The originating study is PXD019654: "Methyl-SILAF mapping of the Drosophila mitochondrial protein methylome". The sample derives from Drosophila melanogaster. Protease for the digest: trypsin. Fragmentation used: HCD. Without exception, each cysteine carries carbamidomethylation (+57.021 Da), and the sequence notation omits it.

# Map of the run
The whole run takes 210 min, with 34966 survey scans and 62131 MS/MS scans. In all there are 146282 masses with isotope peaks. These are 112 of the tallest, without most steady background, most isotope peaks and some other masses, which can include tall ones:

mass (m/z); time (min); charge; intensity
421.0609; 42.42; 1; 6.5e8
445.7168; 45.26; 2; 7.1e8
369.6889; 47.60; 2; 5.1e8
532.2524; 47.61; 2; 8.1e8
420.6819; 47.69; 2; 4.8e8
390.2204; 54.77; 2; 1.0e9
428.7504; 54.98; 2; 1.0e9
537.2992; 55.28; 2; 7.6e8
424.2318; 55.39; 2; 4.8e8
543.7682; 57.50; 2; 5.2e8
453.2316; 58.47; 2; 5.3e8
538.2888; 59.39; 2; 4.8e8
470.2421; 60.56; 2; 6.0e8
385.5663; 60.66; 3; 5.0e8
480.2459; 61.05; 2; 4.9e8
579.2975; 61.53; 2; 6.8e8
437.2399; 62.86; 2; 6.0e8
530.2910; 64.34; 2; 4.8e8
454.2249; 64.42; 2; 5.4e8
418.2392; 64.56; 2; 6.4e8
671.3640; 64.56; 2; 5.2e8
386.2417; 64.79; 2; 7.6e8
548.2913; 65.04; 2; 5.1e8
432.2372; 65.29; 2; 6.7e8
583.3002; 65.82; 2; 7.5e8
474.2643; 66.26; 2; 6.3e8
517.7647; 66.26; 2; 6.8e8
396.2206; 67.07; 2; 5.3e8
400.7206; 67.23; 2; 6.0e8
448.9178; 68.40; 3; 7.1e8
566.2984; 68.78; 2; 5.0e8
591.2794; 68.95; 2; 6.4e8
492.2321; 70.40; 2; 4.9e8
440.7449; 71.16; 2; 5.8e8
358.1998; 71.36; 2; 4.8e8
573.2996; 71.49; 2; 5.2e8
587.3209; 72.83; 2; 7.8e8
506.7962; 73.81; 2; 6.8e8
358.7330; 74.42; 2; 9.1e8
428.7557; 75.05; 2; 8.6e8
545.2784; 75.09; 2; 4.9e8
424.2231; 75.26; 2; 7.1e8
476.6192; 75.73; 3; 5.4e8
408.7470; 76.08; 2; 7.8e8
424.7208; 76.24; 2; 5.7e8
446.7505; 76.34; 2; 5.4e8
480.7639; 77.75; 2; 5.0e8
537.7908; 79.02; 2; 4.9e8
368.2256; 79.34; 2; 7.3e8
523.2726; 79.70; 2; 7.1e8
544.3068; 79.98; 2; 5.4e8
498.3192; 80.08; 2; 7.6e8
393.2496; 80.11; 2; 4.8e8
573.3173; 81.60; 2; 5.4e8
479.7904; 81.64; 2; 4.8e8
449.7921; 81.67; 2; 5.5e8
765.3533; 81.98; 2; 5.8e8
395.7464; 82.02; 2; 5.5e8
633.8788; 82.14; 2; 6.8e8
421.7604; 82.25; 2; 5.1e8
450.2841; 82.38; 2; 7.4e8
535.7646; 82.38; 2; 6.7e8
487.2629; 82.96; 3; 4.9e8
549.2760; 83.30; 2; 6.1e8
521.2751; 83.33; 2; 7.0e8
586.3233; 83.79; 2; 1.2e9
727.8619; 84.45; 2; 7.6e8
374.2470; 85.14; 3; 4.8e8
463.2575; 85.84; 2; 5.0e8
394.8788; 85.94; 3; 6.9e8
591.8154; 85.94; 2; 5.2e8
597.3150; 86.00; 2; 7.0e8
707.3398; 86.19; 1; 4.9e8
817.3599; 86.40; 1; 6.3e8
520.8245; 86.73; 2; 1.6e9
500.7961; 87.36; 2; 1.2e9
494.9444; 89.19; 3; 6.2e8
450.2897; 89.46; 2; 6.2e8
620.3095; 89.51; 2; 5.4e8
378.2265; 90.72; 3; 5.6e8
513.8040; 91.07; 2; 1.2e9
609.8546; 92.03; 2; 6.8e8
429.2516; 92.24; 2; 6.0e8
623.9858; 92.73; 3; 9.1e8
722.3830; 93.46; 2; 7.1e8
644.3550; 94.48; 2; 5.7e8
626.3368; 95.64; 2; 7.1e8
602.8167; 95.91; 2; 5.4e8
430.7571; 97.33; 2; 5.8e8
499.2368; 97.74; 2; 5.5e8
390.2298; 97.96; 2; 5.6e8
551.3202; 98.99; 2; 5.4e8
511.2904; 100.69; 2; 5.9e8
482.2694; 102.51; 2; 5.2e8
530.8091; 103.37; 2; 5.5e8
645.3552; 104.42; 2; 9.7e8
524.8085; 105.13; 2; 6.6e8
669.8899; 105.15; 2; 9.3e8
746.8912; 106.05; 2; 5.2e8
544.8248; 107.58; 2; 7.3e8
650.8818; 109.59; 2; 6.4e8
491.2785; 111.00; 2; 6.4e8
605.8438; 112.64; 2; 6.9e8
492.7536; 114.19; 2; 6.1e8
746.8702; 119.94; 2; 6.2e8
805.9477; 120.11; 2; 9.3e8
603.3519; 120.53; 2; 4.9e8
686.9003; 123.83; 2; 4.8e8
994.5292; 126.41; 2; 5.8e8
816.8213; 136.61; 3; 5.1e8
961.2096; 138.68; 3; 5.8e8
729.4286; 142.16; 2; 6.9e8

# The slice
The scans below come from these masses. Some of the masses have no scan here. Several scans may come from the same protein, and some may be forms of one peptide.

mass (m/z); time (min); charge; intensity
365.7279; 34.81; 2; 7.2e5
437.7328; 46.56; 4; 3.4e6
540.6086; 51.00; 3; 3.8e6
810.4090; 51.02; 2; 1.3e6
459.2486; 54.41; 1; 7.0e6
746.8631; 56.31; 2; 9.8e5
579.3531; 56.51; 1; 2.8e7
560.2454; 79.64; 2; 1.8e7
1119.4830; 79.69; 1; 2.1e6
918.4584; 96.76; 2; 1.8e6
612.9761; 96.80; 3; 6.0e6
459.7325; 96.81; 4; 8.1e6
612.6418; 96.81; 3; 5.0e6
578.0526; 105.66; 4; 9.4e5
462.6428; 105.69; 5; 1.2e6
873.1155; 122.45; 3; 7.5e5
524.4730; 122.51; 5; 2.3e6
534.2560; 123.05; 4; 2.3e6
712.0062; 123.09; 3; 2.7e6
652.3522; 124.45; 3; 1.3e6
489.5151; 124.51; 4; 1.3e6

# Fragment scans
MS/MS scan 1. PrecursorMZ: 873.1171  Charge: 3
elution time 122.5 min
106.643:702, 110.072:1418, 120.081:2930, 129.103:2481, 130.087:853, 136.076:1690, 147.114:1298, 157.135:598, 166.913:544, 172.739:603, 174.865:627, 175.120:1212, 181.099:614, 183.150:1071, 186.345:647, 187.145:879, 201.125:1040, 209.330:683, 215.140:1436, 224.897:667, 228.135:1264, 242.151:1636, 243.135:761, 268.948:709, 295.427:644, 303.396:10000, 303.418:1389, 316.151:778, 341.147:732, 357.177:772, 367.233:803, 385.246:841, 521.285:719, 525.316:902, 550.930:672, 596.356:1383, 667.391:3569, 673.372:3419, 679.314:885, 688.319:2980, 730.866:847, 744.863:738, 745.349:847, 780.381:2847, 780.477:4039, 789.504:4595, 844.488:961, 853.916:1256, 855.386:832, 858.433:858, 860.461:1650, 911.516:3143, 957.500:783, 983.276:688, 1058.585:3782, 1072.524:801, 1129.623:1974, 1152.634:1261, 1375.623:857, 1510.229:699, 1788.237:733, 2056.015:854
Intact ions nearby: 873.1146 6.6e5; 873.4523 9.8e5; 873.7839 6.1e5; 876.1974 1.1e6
Peak assignments:
ion	m/z
y(1) +K	147.114
y(5)	525.316
y(6) +A	596.356
y(7) +A	667.391
y(8) +L	780.477
y(9) +M	911.516
y(10) +F	1058.585
y(11) +A	1129.623
b(2) +LQ	242.151
b(3) +D	357.177
b(7)	745.349
b(8) +I	858.433
b(9) +V	957.500
b(10) +D	1072.524
b(13) +SSE	1375.623
b(13)^2	688.319
b(14)^2 +L	744.863
b(15)^2 +A	780.381
b(16)^2 +F	853.916
y(1)-H2O	129.103
y(1)-NH3	130.087
y(10)-NH3^2	521.285
b(13)-H2O^2	679.314
int EL-CO	215.140
int EL	243.135
immonium H	110.072
immonium F	120.081
Peptide candidates:
1) LQDGGHHIVDSSELAFMLAAHGAIK 0.99
Protein: Elongation factor G, mitochondrial (mEFG1, Q9VM33)

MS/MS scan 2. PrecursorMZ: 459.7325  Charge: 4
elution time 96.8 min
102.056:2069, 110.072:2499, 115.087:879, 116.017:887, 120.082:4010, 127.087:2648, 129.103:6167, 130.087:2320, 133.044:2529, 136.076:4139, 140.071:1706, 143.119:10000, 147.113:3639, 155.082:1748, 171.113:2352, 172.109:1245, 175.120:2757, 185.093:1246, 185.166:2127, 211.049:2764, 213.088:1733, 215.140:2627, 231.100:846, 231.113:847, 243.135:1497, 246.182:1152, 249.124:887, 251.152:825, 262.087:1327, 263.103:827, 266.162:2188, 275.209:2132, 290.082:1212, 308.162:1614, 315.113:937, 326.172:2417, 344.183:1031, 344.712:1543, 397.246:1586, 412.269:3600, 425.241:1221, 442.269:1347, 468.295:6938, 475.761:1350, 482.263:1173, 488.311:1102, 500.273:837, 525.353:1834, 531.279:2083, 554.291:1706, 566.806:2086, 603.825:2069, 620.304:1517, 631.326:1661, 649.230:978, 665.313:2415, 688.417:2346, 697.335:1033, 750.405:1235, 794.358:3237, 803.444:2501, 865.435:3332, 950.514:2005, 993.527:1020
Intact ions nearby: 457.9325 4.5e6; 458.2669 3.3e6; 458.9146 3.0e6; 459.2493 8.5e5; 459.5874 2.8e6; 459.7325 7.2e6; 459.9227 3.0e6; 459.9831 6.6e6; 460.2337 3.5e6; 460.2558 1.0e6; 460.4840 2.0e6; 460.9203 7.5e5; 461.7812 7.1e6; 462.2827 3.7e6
Peak assignments:
ion	m/z
y(1) +K	147.113
y(2) +K	275.209
y(3) +H	412.269
y(4) +L	525.353
y(5) +Y	688.417
y(5)^2	344.712
y(6) +D	803.444
y(7) +F	950.514
y(7)^2	475.761
y(9)^2 +CE	620.304
y(11)^2 +GP	697.335
b(2) +ET	231.100
b(3) +L	344.183
b(5) +VG	500.273
y(1)-H2O	129.103
y(1)-NH3	130.087
y(8)-H2O^2	531.279
b(2)-H2O	213.088
b(3)-H2O	326.172
b(4)-H2O	425.241
b(5)-H2O	482.263
a(1)	102.056
int GPC	315.113
int PCEFD	649.230
immonium H	110.072
immonium F	120.082
immonium C(cam)	133.044
immonium Y	136.076
Peptide candidates:
1) ETLVGPCEFDYLHKK 0.99
Protein: Elongation factor G, mitochondrial (mEFG1, Q9VM33)

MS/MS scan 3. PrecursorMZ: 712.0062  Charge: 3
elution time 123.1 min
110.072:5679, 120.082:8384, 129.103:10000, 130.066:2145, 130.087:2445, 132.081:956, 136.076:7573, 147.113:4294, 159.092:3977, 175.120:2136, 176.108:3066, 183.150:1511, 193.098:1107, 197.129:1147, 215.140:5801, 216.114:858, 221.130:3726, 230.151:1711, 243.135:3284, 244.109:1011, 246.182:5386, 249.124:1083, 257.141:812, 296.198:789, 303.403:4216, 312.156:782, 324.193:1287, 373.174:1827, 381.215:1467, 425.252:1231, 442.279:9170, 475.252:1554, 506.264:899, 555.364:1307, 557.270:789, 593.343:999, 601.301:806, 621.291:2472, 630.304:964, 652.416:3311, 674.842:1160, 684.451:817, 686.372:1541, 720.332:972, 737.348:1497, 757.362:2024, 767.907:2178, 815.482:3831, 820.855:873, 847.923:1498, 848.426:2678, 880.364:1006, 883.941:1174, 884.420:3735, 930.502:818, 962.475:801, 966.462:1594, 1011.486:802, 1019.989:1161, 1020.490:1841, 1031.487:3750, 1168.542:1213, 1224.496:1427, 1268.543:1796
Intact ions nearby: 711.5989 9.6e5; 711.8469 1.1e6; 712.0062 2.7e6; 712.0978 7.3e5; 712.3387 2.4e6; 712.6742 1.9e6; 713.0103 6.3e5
Peak assignments:
ion	m/z
y(1) +K	147.113
y(2) +V	246.182
y(4) +ND	475.252
y(6) +FD	737.348
y(7) +F	884.420
y(8) +F	1031.487
y(9) +H	1168.542
y(12)^2 +PTF	757.362
b(2) +FT	249.124
b(4) +KE	506.264
b(5) +D	621.291
b(8) +PTF	966.462
y(1)-H2O	129.103
y(1)-NH3	130.087
a(2)	221.130
int KED	373.174
int PTFHF	630.304
immonium H	110.072
immonium F	120.082
Peptide candidates:
1) FTKEDPTFHFFFDNDVK 0.99
Protein: Elongation factor G, mitochondrial (mEFG1, Q9VM33)

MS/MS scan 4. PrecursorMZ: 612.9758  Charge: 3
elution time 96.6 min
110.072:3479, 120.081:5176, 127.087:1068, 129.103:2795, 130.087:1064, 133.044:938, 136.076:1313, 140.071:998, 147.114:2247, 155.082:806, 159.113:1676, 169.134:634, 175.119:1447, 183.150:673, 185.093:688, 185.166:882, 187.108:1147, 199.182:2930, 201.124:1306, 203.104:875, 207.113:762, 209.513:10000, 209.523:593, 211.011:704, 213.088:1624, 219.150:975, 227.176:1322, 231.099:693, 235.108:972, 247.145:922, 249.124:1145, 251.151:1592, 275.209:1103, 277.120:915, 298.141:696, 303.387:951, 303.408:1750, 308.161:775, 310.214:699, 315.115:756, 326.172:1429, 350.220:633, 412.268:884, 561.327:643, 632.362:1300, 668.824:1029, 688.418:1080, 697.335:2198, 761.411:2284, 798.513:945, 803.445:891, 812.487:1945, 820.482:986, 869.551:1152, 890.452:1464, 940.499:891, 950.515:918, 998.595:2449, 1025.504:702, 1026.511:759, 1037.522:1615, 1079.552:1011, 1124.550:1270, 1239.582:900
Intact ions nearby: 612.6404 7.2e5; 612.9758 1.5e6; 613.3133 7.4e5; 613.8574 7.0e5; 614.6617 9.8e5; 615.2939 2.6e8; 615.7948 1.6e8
Peak assignments:
ion	m/z
y(1) +K	147.114
y(2) +K	275.209
y(3) +H	412.268
y(5) +YL	688.418
y(6) +D	803.445
y(7) +F	950.515
y(8) +E	1079.552
y(9) +C	1239.582
y(10)^2 +P	668.824
y(11)^2 +G	697.335
b(2) +ET	231.099
y(1)-H2O	129.103
y(1)-NH3	130.087
b(2)-H2O	213.088
b(3)-H2O	326.172
a(2)	203.104
int GPC	315.115
immonium H	110.072
immonium F	120.081
immonium C(cam)	133.044
immonium Y	136.076
Peptide candidates:
1) ETLVGPCEFDYLHKK at M+1 0.99
Protein: Elongation factor G, mitochondrial (mEFG1, Q9VM33)

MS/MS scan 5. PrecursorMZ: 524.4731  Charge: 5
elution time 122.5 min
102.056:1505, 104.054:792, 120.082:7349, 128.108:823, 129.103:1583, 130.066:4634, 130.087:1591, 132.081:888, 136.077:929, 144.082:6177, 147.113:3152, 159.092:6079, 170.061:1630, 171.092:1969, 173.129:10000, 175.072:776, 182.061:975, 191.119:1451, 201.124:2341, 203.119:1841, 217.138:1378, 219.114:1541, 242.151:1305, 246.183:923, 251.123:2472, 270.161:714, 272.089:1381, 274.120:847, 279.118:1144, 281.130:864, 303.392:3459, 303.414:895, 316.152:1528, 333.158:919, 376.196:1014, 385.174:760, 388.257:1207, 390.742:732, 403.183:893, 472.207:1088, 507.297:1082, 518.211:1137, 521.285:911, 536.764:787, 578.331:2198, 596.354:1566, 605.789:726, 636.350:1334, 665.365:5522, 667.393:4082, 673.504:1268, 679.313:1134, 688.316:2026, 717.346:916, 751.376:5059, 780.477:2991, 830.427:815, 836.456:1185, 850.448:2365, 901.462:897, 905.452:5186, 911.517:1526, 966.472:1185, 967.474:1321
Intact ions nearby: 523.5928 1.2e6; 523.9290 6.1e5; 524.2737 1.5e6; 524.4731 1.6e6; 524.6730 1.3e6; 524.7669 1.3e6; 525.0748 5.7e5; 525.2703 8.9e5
Peak assignments:
ion	m/z
y(1) +K	147.113
y(4) +GAI	388.257
y(6) +AH	596.354
y(7) +A	667.393
y(8) +L	780.477
y(8)^2	390.742
y(9) +M	911.517
b(2) +LQ	242.151
b(10)^2	536.764
b(13)^2 +SSE	688.316
y(1)-H2O	129.103
y(1)-NH3	130.087
y(10)-NH3^2	521.285
b(13)-H2O^2	679.313
immonium E	102.056
immonium M	104.054
immonium F	120.082
Peptide candidates:
1) LQDGGHHIVDSSELAFMLAAHGAIK at M+1 0.90
Protein: Elongation factor G, mitochondrial (mEFG1, Q9VM33)

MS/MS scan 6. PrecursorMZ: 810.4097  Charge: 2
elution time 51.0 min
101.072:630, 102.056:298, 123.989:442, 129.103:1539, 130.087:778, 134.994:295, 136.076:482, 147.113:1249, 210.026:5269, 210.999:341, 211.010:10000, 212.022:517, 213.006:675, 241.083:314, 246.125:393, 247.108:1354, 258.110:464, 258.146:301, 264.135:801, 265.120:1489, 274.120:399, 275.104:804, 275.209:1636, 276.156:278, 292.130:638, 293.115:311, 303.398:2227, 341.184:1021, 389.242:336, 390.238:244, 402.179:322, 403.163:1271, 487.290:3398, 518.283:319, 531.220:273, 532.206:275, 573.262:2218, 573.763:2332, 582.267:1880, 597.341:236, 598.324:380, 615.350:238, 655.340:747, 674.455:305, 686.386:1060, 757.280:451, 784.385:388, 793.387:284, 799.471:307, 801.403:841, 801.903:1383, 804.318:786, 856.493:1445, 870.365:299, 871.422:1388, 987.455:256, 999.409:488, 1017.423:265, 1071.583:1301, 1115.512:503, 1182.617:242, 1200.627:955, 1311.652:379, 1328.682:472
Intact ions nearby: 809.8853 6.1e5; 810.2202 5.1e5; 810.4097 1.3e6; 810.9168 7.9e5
Peak assignments:
ion	m/z
y(1) +K	147.113
y(2) +K	275.209
y(3) +D	390.238
y(4) +P	487.290
y(5) +Q	615.350
y(6) +A	686.386
y(7) +L	799.471
y(8) +G	856.493
y(10) +SQ	1071.583
y(11) +E	1200.627
y(12) +Q	1328.682
b(2) +QY	292.130
y(1)-H2O	129.103
y(1)-NH3	130.087
y(5)-H2O	597.341
y(5)-NH3	598.324
y(11)-H2O	1182.617
y(12)-NH3	1311.652
b(2)-H2O	274.120
b(2)-NH3	275.104
b(3)-H2O	402.179
b(3)-NH3	403.163
b(4)-H2O	531.220
b(4)-NH3	532.206
b(7)-NH3	804.318
b(9)-H2O	987.455
b(10)-H2O	1115.512
a(1)	101.072
a(2)	264.135
prec-H2O^2	801.403
prec-NH3^2	801.903
int PDK	341.184
immonium E	102.056
immonium Y	136.076
Peptide candidates:
1) QYQESQGLAQPDKK 0.99
Protein: Elongation factor G, mitochondrial (mEFG1, Q9VM33)

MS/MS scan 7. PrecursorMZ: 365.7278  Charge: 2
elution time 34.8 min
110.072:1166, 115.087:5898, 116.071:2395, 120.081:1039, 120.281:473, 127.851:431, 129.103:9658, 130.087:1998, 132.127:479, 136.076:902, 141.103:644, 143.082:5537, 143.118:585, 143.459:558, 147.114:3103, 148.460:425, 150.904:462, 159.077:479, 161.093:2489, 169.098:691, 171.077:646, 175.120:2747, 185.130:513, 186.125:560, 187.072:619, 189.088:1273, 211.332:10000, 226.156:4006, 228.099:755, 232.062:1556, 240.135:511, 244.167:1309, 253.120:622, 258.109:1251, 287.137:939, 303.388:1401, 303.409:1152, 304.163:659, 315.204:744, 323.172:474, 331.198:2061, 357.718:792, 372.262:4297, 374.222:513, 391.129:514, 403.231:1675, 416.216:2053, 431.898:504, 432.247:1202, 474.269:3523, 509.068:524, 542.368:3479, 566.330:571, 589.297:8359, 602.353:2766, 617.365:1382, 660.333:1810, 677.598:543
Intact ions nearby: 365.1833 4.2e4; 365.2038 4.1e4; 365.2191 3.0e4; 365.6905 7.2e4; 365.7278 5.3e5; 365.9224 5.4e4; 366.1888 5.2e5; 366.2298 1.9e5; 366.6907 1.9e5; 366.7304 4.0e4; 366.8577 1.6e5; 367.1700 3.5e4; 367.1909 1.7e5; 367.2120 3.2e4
Peak assignments:
ion	m/z
y(1) +K	147.114
y(3) +PS	331.198
y(4) +T	432.247
y(6) +GL	602.353
b(2) +KG	186.125
y(1)-H2O	129.103
y(1)-NH3	130.087
b(2)-NH3	169.098
b(6)-H2O	566.330
Peptide candidates:
1) KGLTPSK 0.85
Protein: Small ribosomal subunit protein uS15 (RpS13, Q03334)

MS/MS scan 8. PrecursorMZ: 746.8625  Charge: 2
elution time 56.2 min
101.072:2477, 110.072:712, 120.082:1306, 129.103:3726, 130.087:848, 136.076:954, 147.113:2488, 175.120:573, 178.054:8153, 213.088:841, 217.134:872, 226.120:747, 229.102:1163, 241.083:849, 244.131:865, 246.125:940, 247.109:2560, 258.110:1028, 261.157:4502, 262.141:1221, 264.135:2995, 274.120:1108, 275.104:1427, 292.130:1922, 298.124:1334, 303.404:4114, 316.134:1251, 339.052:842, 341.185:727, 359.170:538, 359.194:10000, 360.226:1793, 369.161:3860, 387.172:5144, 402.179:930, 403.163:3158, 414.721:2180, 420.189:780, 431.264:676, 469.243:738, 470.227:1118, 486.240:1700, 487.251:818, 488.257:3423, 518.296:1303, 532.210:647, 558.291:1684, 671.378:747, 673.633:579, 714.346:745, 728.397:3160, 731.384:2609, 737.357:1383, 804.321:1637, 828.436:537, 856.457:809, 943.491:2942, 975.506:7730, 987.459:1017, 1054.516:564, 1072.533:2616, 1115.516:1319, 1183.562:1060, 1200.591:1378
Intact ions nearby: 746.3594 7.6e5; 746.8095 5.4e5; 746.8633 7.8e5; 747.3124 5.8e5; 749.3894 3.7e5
Peak assignments:
ion	m/z
y(1) +K	147.113
y(2) +D	262.141
y(3) +P	359.194
y(4) +Q	487.251
y(5) +A	558.291
y(6) +L	671.378
y(7) +G	728.397
y(8) +Q	856.457
y(9) +S	943.491
y(10) +E	1072.533
y(11) +Q	1200.591
b(2) +QY	292.130
b(3) +Q	420.189
y(1)-H2O	129.103
y(1)-NH3	130.087
y(2)-H2O	244.131
y(3)-H2O	341.185
y(4)-H2O	469.243
y(4)-NH3	470.227
y(10)-H2O	1054.516
y(11)-NH3	1183.562
b(2)-H2O	274.120
b(2)-NH3	275.104
b(3)-H2O	402.179
b(3)-NH3	403.163
b(4)-NH3	532.210
b(7)-NH3	804.321
b(9)-H2O	987.459
b(10)-H2O	1115.516
a(1)	101.072
a(2)	264.135
prec-H2O^2	737.357
int PD	213.088
int QP	226.120
int QE	258.110
immonium Y	136.076
Peptide candidates:
1) QYQESQGLAQPDK at M+1 0.99
Protein: Elongation factor G, mitochondrial (mEFG1, Q9VM33)

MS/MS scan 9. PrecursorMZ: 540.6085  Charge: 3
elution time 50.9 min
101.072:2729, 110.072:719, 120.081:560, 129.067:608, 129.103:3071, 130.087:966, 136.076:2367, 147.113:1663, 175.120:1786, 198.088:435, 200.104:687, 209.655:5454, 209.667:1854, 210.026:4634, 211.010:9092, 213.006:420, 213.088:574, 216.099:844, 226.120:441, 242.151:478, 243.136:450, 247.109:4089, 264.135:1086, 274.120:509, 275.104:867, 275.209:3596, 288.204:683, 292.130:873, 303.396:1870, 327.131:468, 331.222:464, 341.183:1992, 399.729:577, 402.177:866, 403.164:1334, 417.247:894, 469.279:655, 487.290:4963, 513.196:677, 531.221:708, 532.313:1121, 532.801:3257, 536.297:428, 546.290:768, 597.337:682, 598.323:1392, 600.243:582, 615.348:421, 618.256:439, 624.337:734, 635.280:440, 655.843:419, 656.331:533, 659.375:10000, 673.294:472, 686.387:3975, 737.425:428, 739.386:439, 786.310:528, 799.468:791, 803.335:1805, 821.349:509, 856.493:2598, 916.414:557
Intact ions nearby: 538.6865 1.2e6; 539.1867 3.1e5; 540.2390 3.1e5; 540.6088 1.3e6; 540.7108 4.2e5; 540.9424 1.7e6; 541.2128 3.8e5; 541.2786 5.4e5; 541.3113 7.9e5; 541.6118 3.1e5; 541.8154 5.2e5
The same neutral mass as scan 6, at another charge and at about the same time. Shared peaks include that scan's b(2), y(1), y(2), y(4), y(5), y(6), y(7) and y(8).
Peak assignments:
ion	m/z
y(1) +K	147.113
y(2) +K	275.209
y(4) +PD	487.290
y(5) +Q	615.348
y(6) +A	686.387
y(7) +L	799.468
y(8) +G	856.493
y(10)^2 +SQ	536.297
b(2) +QY	292.130
b(7)	821.349
y(1)-H2O	129.103
y(1)-NH3	130.087
y(4)-H2O	469.279
y(5)-H2O	597.337
y(5)-NH3	598.323
y(12)-H2O^2	655.843
y(12)-NH3^2	656.331
b(2)-H2O	274.120
b(2)-NH3	275.104
b(3)-H2O	402.177
b(3)-NH3	403.164
b(4)-H2O	531.221
b(5)-H2O	618.256
b(7)-H2O	803.335
b(8)-H2O	916.414
a(1)	101.072
a(2)	264.135
int GLA	242.151
int PDK	341.183
immonium Y	136.076
Peptide candidates:
1) QYQESQGLAQPDKK 0.99
Protein: Elongation factor G, mitochondrial (mEFG1, Q9VM33)

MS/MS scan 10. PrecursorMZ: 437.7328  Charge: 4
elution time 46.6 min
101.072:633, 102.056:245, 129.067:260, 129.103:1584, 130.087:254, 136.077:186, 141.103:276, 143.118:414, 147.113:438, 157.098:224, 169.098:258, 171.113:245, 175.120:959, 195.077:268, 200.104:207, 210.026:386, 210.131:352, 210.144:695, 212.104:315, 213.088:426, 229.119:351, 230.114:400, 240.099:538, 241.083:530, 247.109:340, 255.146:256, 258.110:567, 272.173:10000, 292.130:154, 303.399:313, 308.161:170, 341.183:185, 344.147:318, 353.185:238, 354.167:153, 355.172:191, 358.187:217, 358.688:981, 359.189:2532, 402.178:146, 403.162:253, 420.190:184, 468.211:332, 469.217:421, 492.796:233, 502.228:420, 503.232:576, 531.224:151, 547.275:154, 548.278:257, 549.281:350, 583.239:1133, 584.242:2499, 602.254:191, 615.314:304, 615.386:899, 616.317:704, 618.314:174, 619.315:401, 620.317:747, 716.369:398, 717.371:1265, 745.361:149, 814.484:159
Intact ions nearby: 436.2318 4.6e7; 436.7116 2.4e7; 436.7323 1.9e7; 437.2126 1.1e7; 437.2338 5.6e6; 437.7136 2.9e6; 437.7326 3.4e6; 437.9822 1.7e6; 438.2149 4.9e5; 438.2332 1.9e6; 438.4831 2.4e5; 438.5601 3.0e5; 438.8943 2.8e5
Against scan 6, the neutral mass is about 128.10 Da heavier. The peaks in common include that scan's b(2) and y(1). Shifted by that mass: scan 6's y(4) to 615.386 (y(5) here), y(6) to 814.484 (y(7) here).
Peak assignments:
ion	m/z
y(1) +K	147.113
y(5)	615.386
y(7) +AQ	814.484
y(9)^2 +GL	492.796
b(2) +QY	292.130
b(3) +Q	420.190
y(1)-H2O	129.103
y(1)-NH3	130.087
b(3)-H2O	402.178
b(3)-NH3	403.162
b(4)-H2O	531.224
a(1)	101.072
immonium E	102.056
immonium Y	136.077
Peptide candidates:
1) QYQESQGLAQPDKKK 0.90
Protein: Elongation factor G, mitochondrial (mEFG1, Q9VM33)

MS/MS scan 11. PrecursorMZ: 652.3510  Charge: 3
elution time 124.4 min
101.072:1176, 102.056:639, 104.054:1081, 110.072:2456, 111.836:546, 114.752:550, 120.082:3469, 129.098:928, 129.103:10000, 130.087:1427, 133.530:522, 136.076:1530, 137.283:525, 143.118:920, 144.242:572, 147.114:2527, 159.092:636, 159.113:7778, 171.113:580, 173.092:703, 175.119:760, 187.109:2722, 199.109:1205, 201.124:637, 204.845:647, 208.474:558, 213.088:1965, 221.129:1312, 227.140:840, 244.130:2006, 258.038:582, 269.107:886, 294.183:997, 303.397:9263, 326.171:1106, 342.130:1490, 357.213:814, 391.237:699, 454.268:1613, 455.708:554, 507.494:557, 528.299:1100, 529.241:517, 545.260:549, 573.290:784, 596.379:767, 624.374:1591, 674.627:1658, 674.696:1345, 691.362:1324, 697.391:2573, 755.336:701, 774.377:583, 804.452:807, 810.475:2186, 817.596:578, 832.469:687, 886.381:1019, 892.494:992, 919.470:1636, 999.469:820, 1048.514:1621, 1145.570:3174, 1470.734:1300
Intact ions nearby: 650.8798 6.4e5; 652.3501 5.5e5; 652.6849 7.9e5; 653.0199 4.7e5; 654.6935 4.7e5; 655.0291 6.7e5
Peak assignments:
ion	m/z
y(1) +K	147.114
y(3) +MI	391.237
y(4) +H	528.299
y(5) +Y	691.362
y(6) +L	804.452
y(7) +D	919.470
y(8) +E	1048.514
y(9) +P	1145.570
y(9)^2	573.290
y(12) +PDI	1470.734
b(2) +SV	187.109
b(3) +G	244.130
b(4) +L	357.213
b(7) +KPD	697.391
b(8) +I	810.475
b(9)^2 +P	454.268
y(1)-H2O	129.103
y(1)-NH3	130.087
a(2)	159.113
int GL-CO	143.118
int GL	171.113
int PD	213.088
int HM	269.107
int PDI	326.171
int PED	342.130
int DLYH	529.241
int LYHM	545.260
int PEDLYH	755.336
immonium E	102.056
immonium M	104.054
immonium H	110.072
immonium Y	136.076
Peptide candidates:
1) SVGLKPDIPEDLYHMIK 0.99
Protein: Small ribosomal subunit protein uS15 (RpS13, Q03334)

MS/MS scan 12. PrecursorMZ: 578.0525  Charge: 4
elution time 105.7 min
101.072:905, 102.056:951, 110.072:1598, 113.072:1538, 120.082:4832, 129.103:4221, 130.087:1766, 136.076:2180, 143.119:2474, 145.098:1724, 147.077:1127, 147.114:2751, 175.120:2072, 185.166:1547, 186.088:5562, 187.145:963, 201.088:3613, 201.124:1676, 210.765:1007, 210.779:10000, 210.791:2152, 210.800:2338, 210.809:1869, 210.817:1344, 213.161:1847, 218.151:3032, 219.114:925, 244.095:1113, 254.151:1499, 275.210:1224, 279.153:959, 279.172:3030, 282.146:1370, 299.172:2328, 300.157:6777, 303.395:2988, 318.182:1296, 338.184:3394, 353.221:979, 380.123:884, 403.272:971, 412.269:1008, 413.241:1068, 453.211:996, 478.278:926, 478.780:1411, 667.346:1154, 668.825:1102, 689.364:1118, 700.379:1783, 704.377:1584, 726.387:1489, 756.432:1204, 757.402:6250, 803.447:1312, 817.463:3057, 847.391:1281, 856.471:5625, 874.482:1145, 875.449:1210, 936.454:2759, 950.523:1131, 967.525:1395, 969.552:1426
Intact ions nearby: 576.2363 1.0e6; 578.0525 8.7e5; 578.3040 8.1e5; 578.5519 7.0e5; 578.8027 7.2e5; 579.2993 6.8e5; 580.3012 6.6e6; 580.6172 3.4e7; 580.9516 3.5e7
Against scan 2, this peptide measures about 473.28 Da heavier. Shared peaks include scan 2's y(1), y(2), y(3), y(6) and y(7). Shifted by that mass: that scan's b(2) to 704.377 (b(6) here), b(3) to 817.463 (b(7) here).
Peak assignments:
ion	m/z
y(1) +K	147.114
y(2) +K	275.210
y(3) +H	412.269
y(6) +DYL	803.447
y(7) +F	950.523
y(10)^2 +PCE	668.825
b(3) +VAF	318.182
b(6) +RET	704.377
b(7) +L	817.463
y(1)-H2O	129.103
y(1)-NH3	130.087
b(9)-H2O^2	478.278
a(2)	143.119
int VGP	254.151
immonium E	102.056
immonium H	110.072
immonium F	120.082
immonium Y	136.076
Peptide candidates:
1) VAFRETLVGPCEFDYLHKK 0.99
Protein: Elongation factor G, mitochondrial (mEFG1, Q9VM33)

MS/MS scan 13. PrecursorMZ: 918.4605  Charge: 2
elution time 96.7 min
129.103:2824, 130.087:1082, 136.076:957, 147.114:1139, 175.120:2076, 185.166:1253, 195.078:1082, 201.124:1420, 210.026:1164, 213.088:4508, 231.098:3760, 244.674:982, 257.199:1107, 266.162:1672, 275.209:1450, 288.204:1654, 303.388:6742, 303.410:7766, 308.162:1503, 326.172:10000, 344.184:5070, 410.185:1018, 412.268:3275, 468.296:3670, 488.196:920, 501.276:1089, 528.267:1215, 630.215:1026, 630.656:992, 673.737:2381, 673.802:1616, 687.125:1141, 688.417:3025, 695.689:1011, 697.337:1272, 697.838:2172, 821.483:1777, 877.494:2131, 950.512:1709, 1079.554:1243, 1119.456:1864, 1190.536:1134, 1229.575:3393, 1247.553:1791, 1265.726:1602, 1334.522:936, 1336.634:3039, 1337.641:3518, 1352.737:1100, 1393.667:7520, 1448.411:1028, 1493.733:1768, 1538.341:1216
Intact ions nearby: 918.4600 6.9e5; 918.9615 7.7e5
The same neutral mass as scan 2, in a different charge state and at about the same time. The peaks in common include that scan's b(2), b(3), y(1), y(2), y(3), y(5), y(7) and y(11)^2.
Peak assignments:
ion	m/z
y(1) +K	147.114
y(2) +K	275.209
y(3) +H	412.268
y(5) +YL	688.417
y(7) +FD	950.512
y(8) +E	1079.554
y(10) +PC	1336.634
y(11) +G	1393.667
y(11)^2	697.337
b(2) +ET	231.098
b(3) +L	344.184
y(1)-H2O	129.103
y(1)-NH3	130.087
y(2)-H2O	257.199
b(2)-H2O	213.088
b(3)-H2O	326.172
int HK	266.162
immonium Y	136.076
y(10) isotope	1337.641
Peptide candidates:
1) ETLVGPCEFDYLHKK 0.99
Protein: Elongation factor G, mitochondrial (mEFG1, Q9VM33)

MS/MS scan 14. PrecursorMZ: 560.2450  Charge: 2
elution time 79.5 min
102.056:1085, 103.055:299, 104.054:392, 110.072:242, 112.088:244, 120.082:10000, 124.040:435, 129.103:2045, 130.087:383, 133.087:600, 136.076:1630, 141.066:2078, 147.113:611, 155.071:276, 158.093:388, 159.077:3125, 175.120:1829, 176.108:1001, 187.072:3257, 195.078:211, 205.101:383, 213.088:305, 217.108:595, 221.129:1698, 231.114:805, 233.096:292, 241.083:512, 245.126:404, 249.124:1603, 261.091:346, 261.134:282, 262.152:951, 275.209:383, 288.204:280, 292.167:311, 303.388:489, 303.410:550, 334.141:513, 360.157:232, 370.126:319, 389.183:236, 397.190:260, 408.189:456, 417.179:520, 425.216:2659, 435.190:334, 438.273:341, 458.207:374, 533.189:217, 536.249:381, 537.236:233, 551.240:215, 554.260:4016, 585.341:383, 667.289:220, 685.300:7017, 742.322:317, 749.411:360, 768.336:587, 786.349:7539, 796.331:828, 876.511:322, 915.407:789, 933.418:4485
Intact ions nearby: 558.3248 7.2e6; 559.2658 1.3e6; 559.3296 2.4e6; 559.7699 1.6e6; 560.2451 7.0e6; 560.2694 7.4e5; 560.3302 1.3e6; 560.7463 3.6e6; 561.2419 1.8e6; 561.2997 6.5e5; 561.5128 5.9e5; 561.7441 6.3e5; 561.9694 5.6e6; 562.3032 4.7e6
Peak assignments:
ion	m/z
y(1) +R	175.120
y(2) +S	262.152
y(3) +Y	425.216
y(4) +E	554.260
y(5) +M	685.300
y(6) +T	786.349
y(7) +F	933.418
b(2) +GE	187.072
b(3) +F	334.141
b(4) +T	435.190
y(1)-NH3	158.093
y(2)-NH3	245.126
y(3)-NH3	408.189
y(4)-H2O	536.249
y(4)-NH3	537.236
y(5)-H2O	667.289
y(6)-H2O	768.336
y(7)-H2O	915.407
y(7)-H2O^2	458.207
b(4)-H2O	417.179
a(2)	159.077
prec-H2O^2	551.240
int TM-CO	205.101
int FT-CO	221.129
int FT-H2O	231.114
int TM	233.096
int FT	249.124
int ME	261.091
immonium E	102.056
immonium M	104.054
immonium R-NH3	112.088
immonium F	120.082
immonium Y	136.076
Peptide candidates:
1) GEFTMEYSR 0.99
Protein: Elongation factor G, mitochondrial (mEFG1, Q9VM33)

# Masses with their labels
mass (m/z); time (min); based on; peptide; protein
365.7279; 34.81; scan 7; KGLTPSK; RpS13
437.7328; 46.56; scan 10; QYQESQGLAQPDKKK; mEFG1
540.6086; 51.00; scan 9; QYQESQGLAQPDKK; mEFG1
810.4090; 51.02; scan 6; QYQESQGLAQPDKK; mEFG1
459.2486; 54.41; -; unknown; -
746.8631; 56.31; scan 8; QYQESQGLAQPDK at M+1; mEFG1
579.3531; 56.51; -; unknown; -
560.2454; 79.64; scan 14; GEFTMEYSR; mEFG1
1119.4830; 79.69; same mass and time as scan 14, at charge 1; GEFTMEYSR; mEFG1
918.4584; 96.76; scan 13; ETLVGPCEFDYLHKK; mEFG1
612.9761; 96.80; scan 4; ETLVGPCEFDYLHKK at M+1; mEFG1
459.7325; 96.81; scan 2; ETLVGPCEFDYLHKK; mEFG1
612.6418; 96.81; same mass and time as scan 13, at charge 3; ETLVGPCEFDYLHKK; mEFG1
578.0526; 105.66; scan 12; VAFRETLVGPCEFDYLHKK; mEFG1
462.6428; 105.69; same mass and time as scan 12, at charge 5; VAFRETLVGPCEFDYLHKK; mEFG1
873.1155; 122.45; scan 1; LQDGGHHIVDSSELAFMLAAHGAIK; mEFG1
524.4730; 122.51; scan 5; LQDGGHHIVDSSELAFMLAAHGAIK at M+1; mEFG1
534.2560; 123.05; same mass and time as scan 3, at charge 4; FTKEDPTFHFFFDNDVK; mEFG1
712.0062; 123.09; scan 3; FTKEDPTFHFFFDNDVK; mEFG1
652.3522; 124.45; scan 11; SVGLKPDIPEDLYHMIK; RpS13
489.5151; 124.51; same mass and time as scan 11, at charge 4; SVGLKPDIPEDLYHMIK; RpS13

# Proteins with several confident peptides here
- Scans 1, 2, 3, 4, 5, 6, 8, 9, 10, 12, 13 and 14: 8 peptides of Elongation factor G, mitochondrial (mEFG1, Q9VM33). These scans cover residues 467-483, 517-535, 605-629, 705-713 and 728-742 of its 745 residues.
- Scans 7 and 11: 2 peptides of Small ribosomal subunit protein uS15 (RpS13, Q03334). These scans cover residues 43-49 and 77-93 of its 151 residues.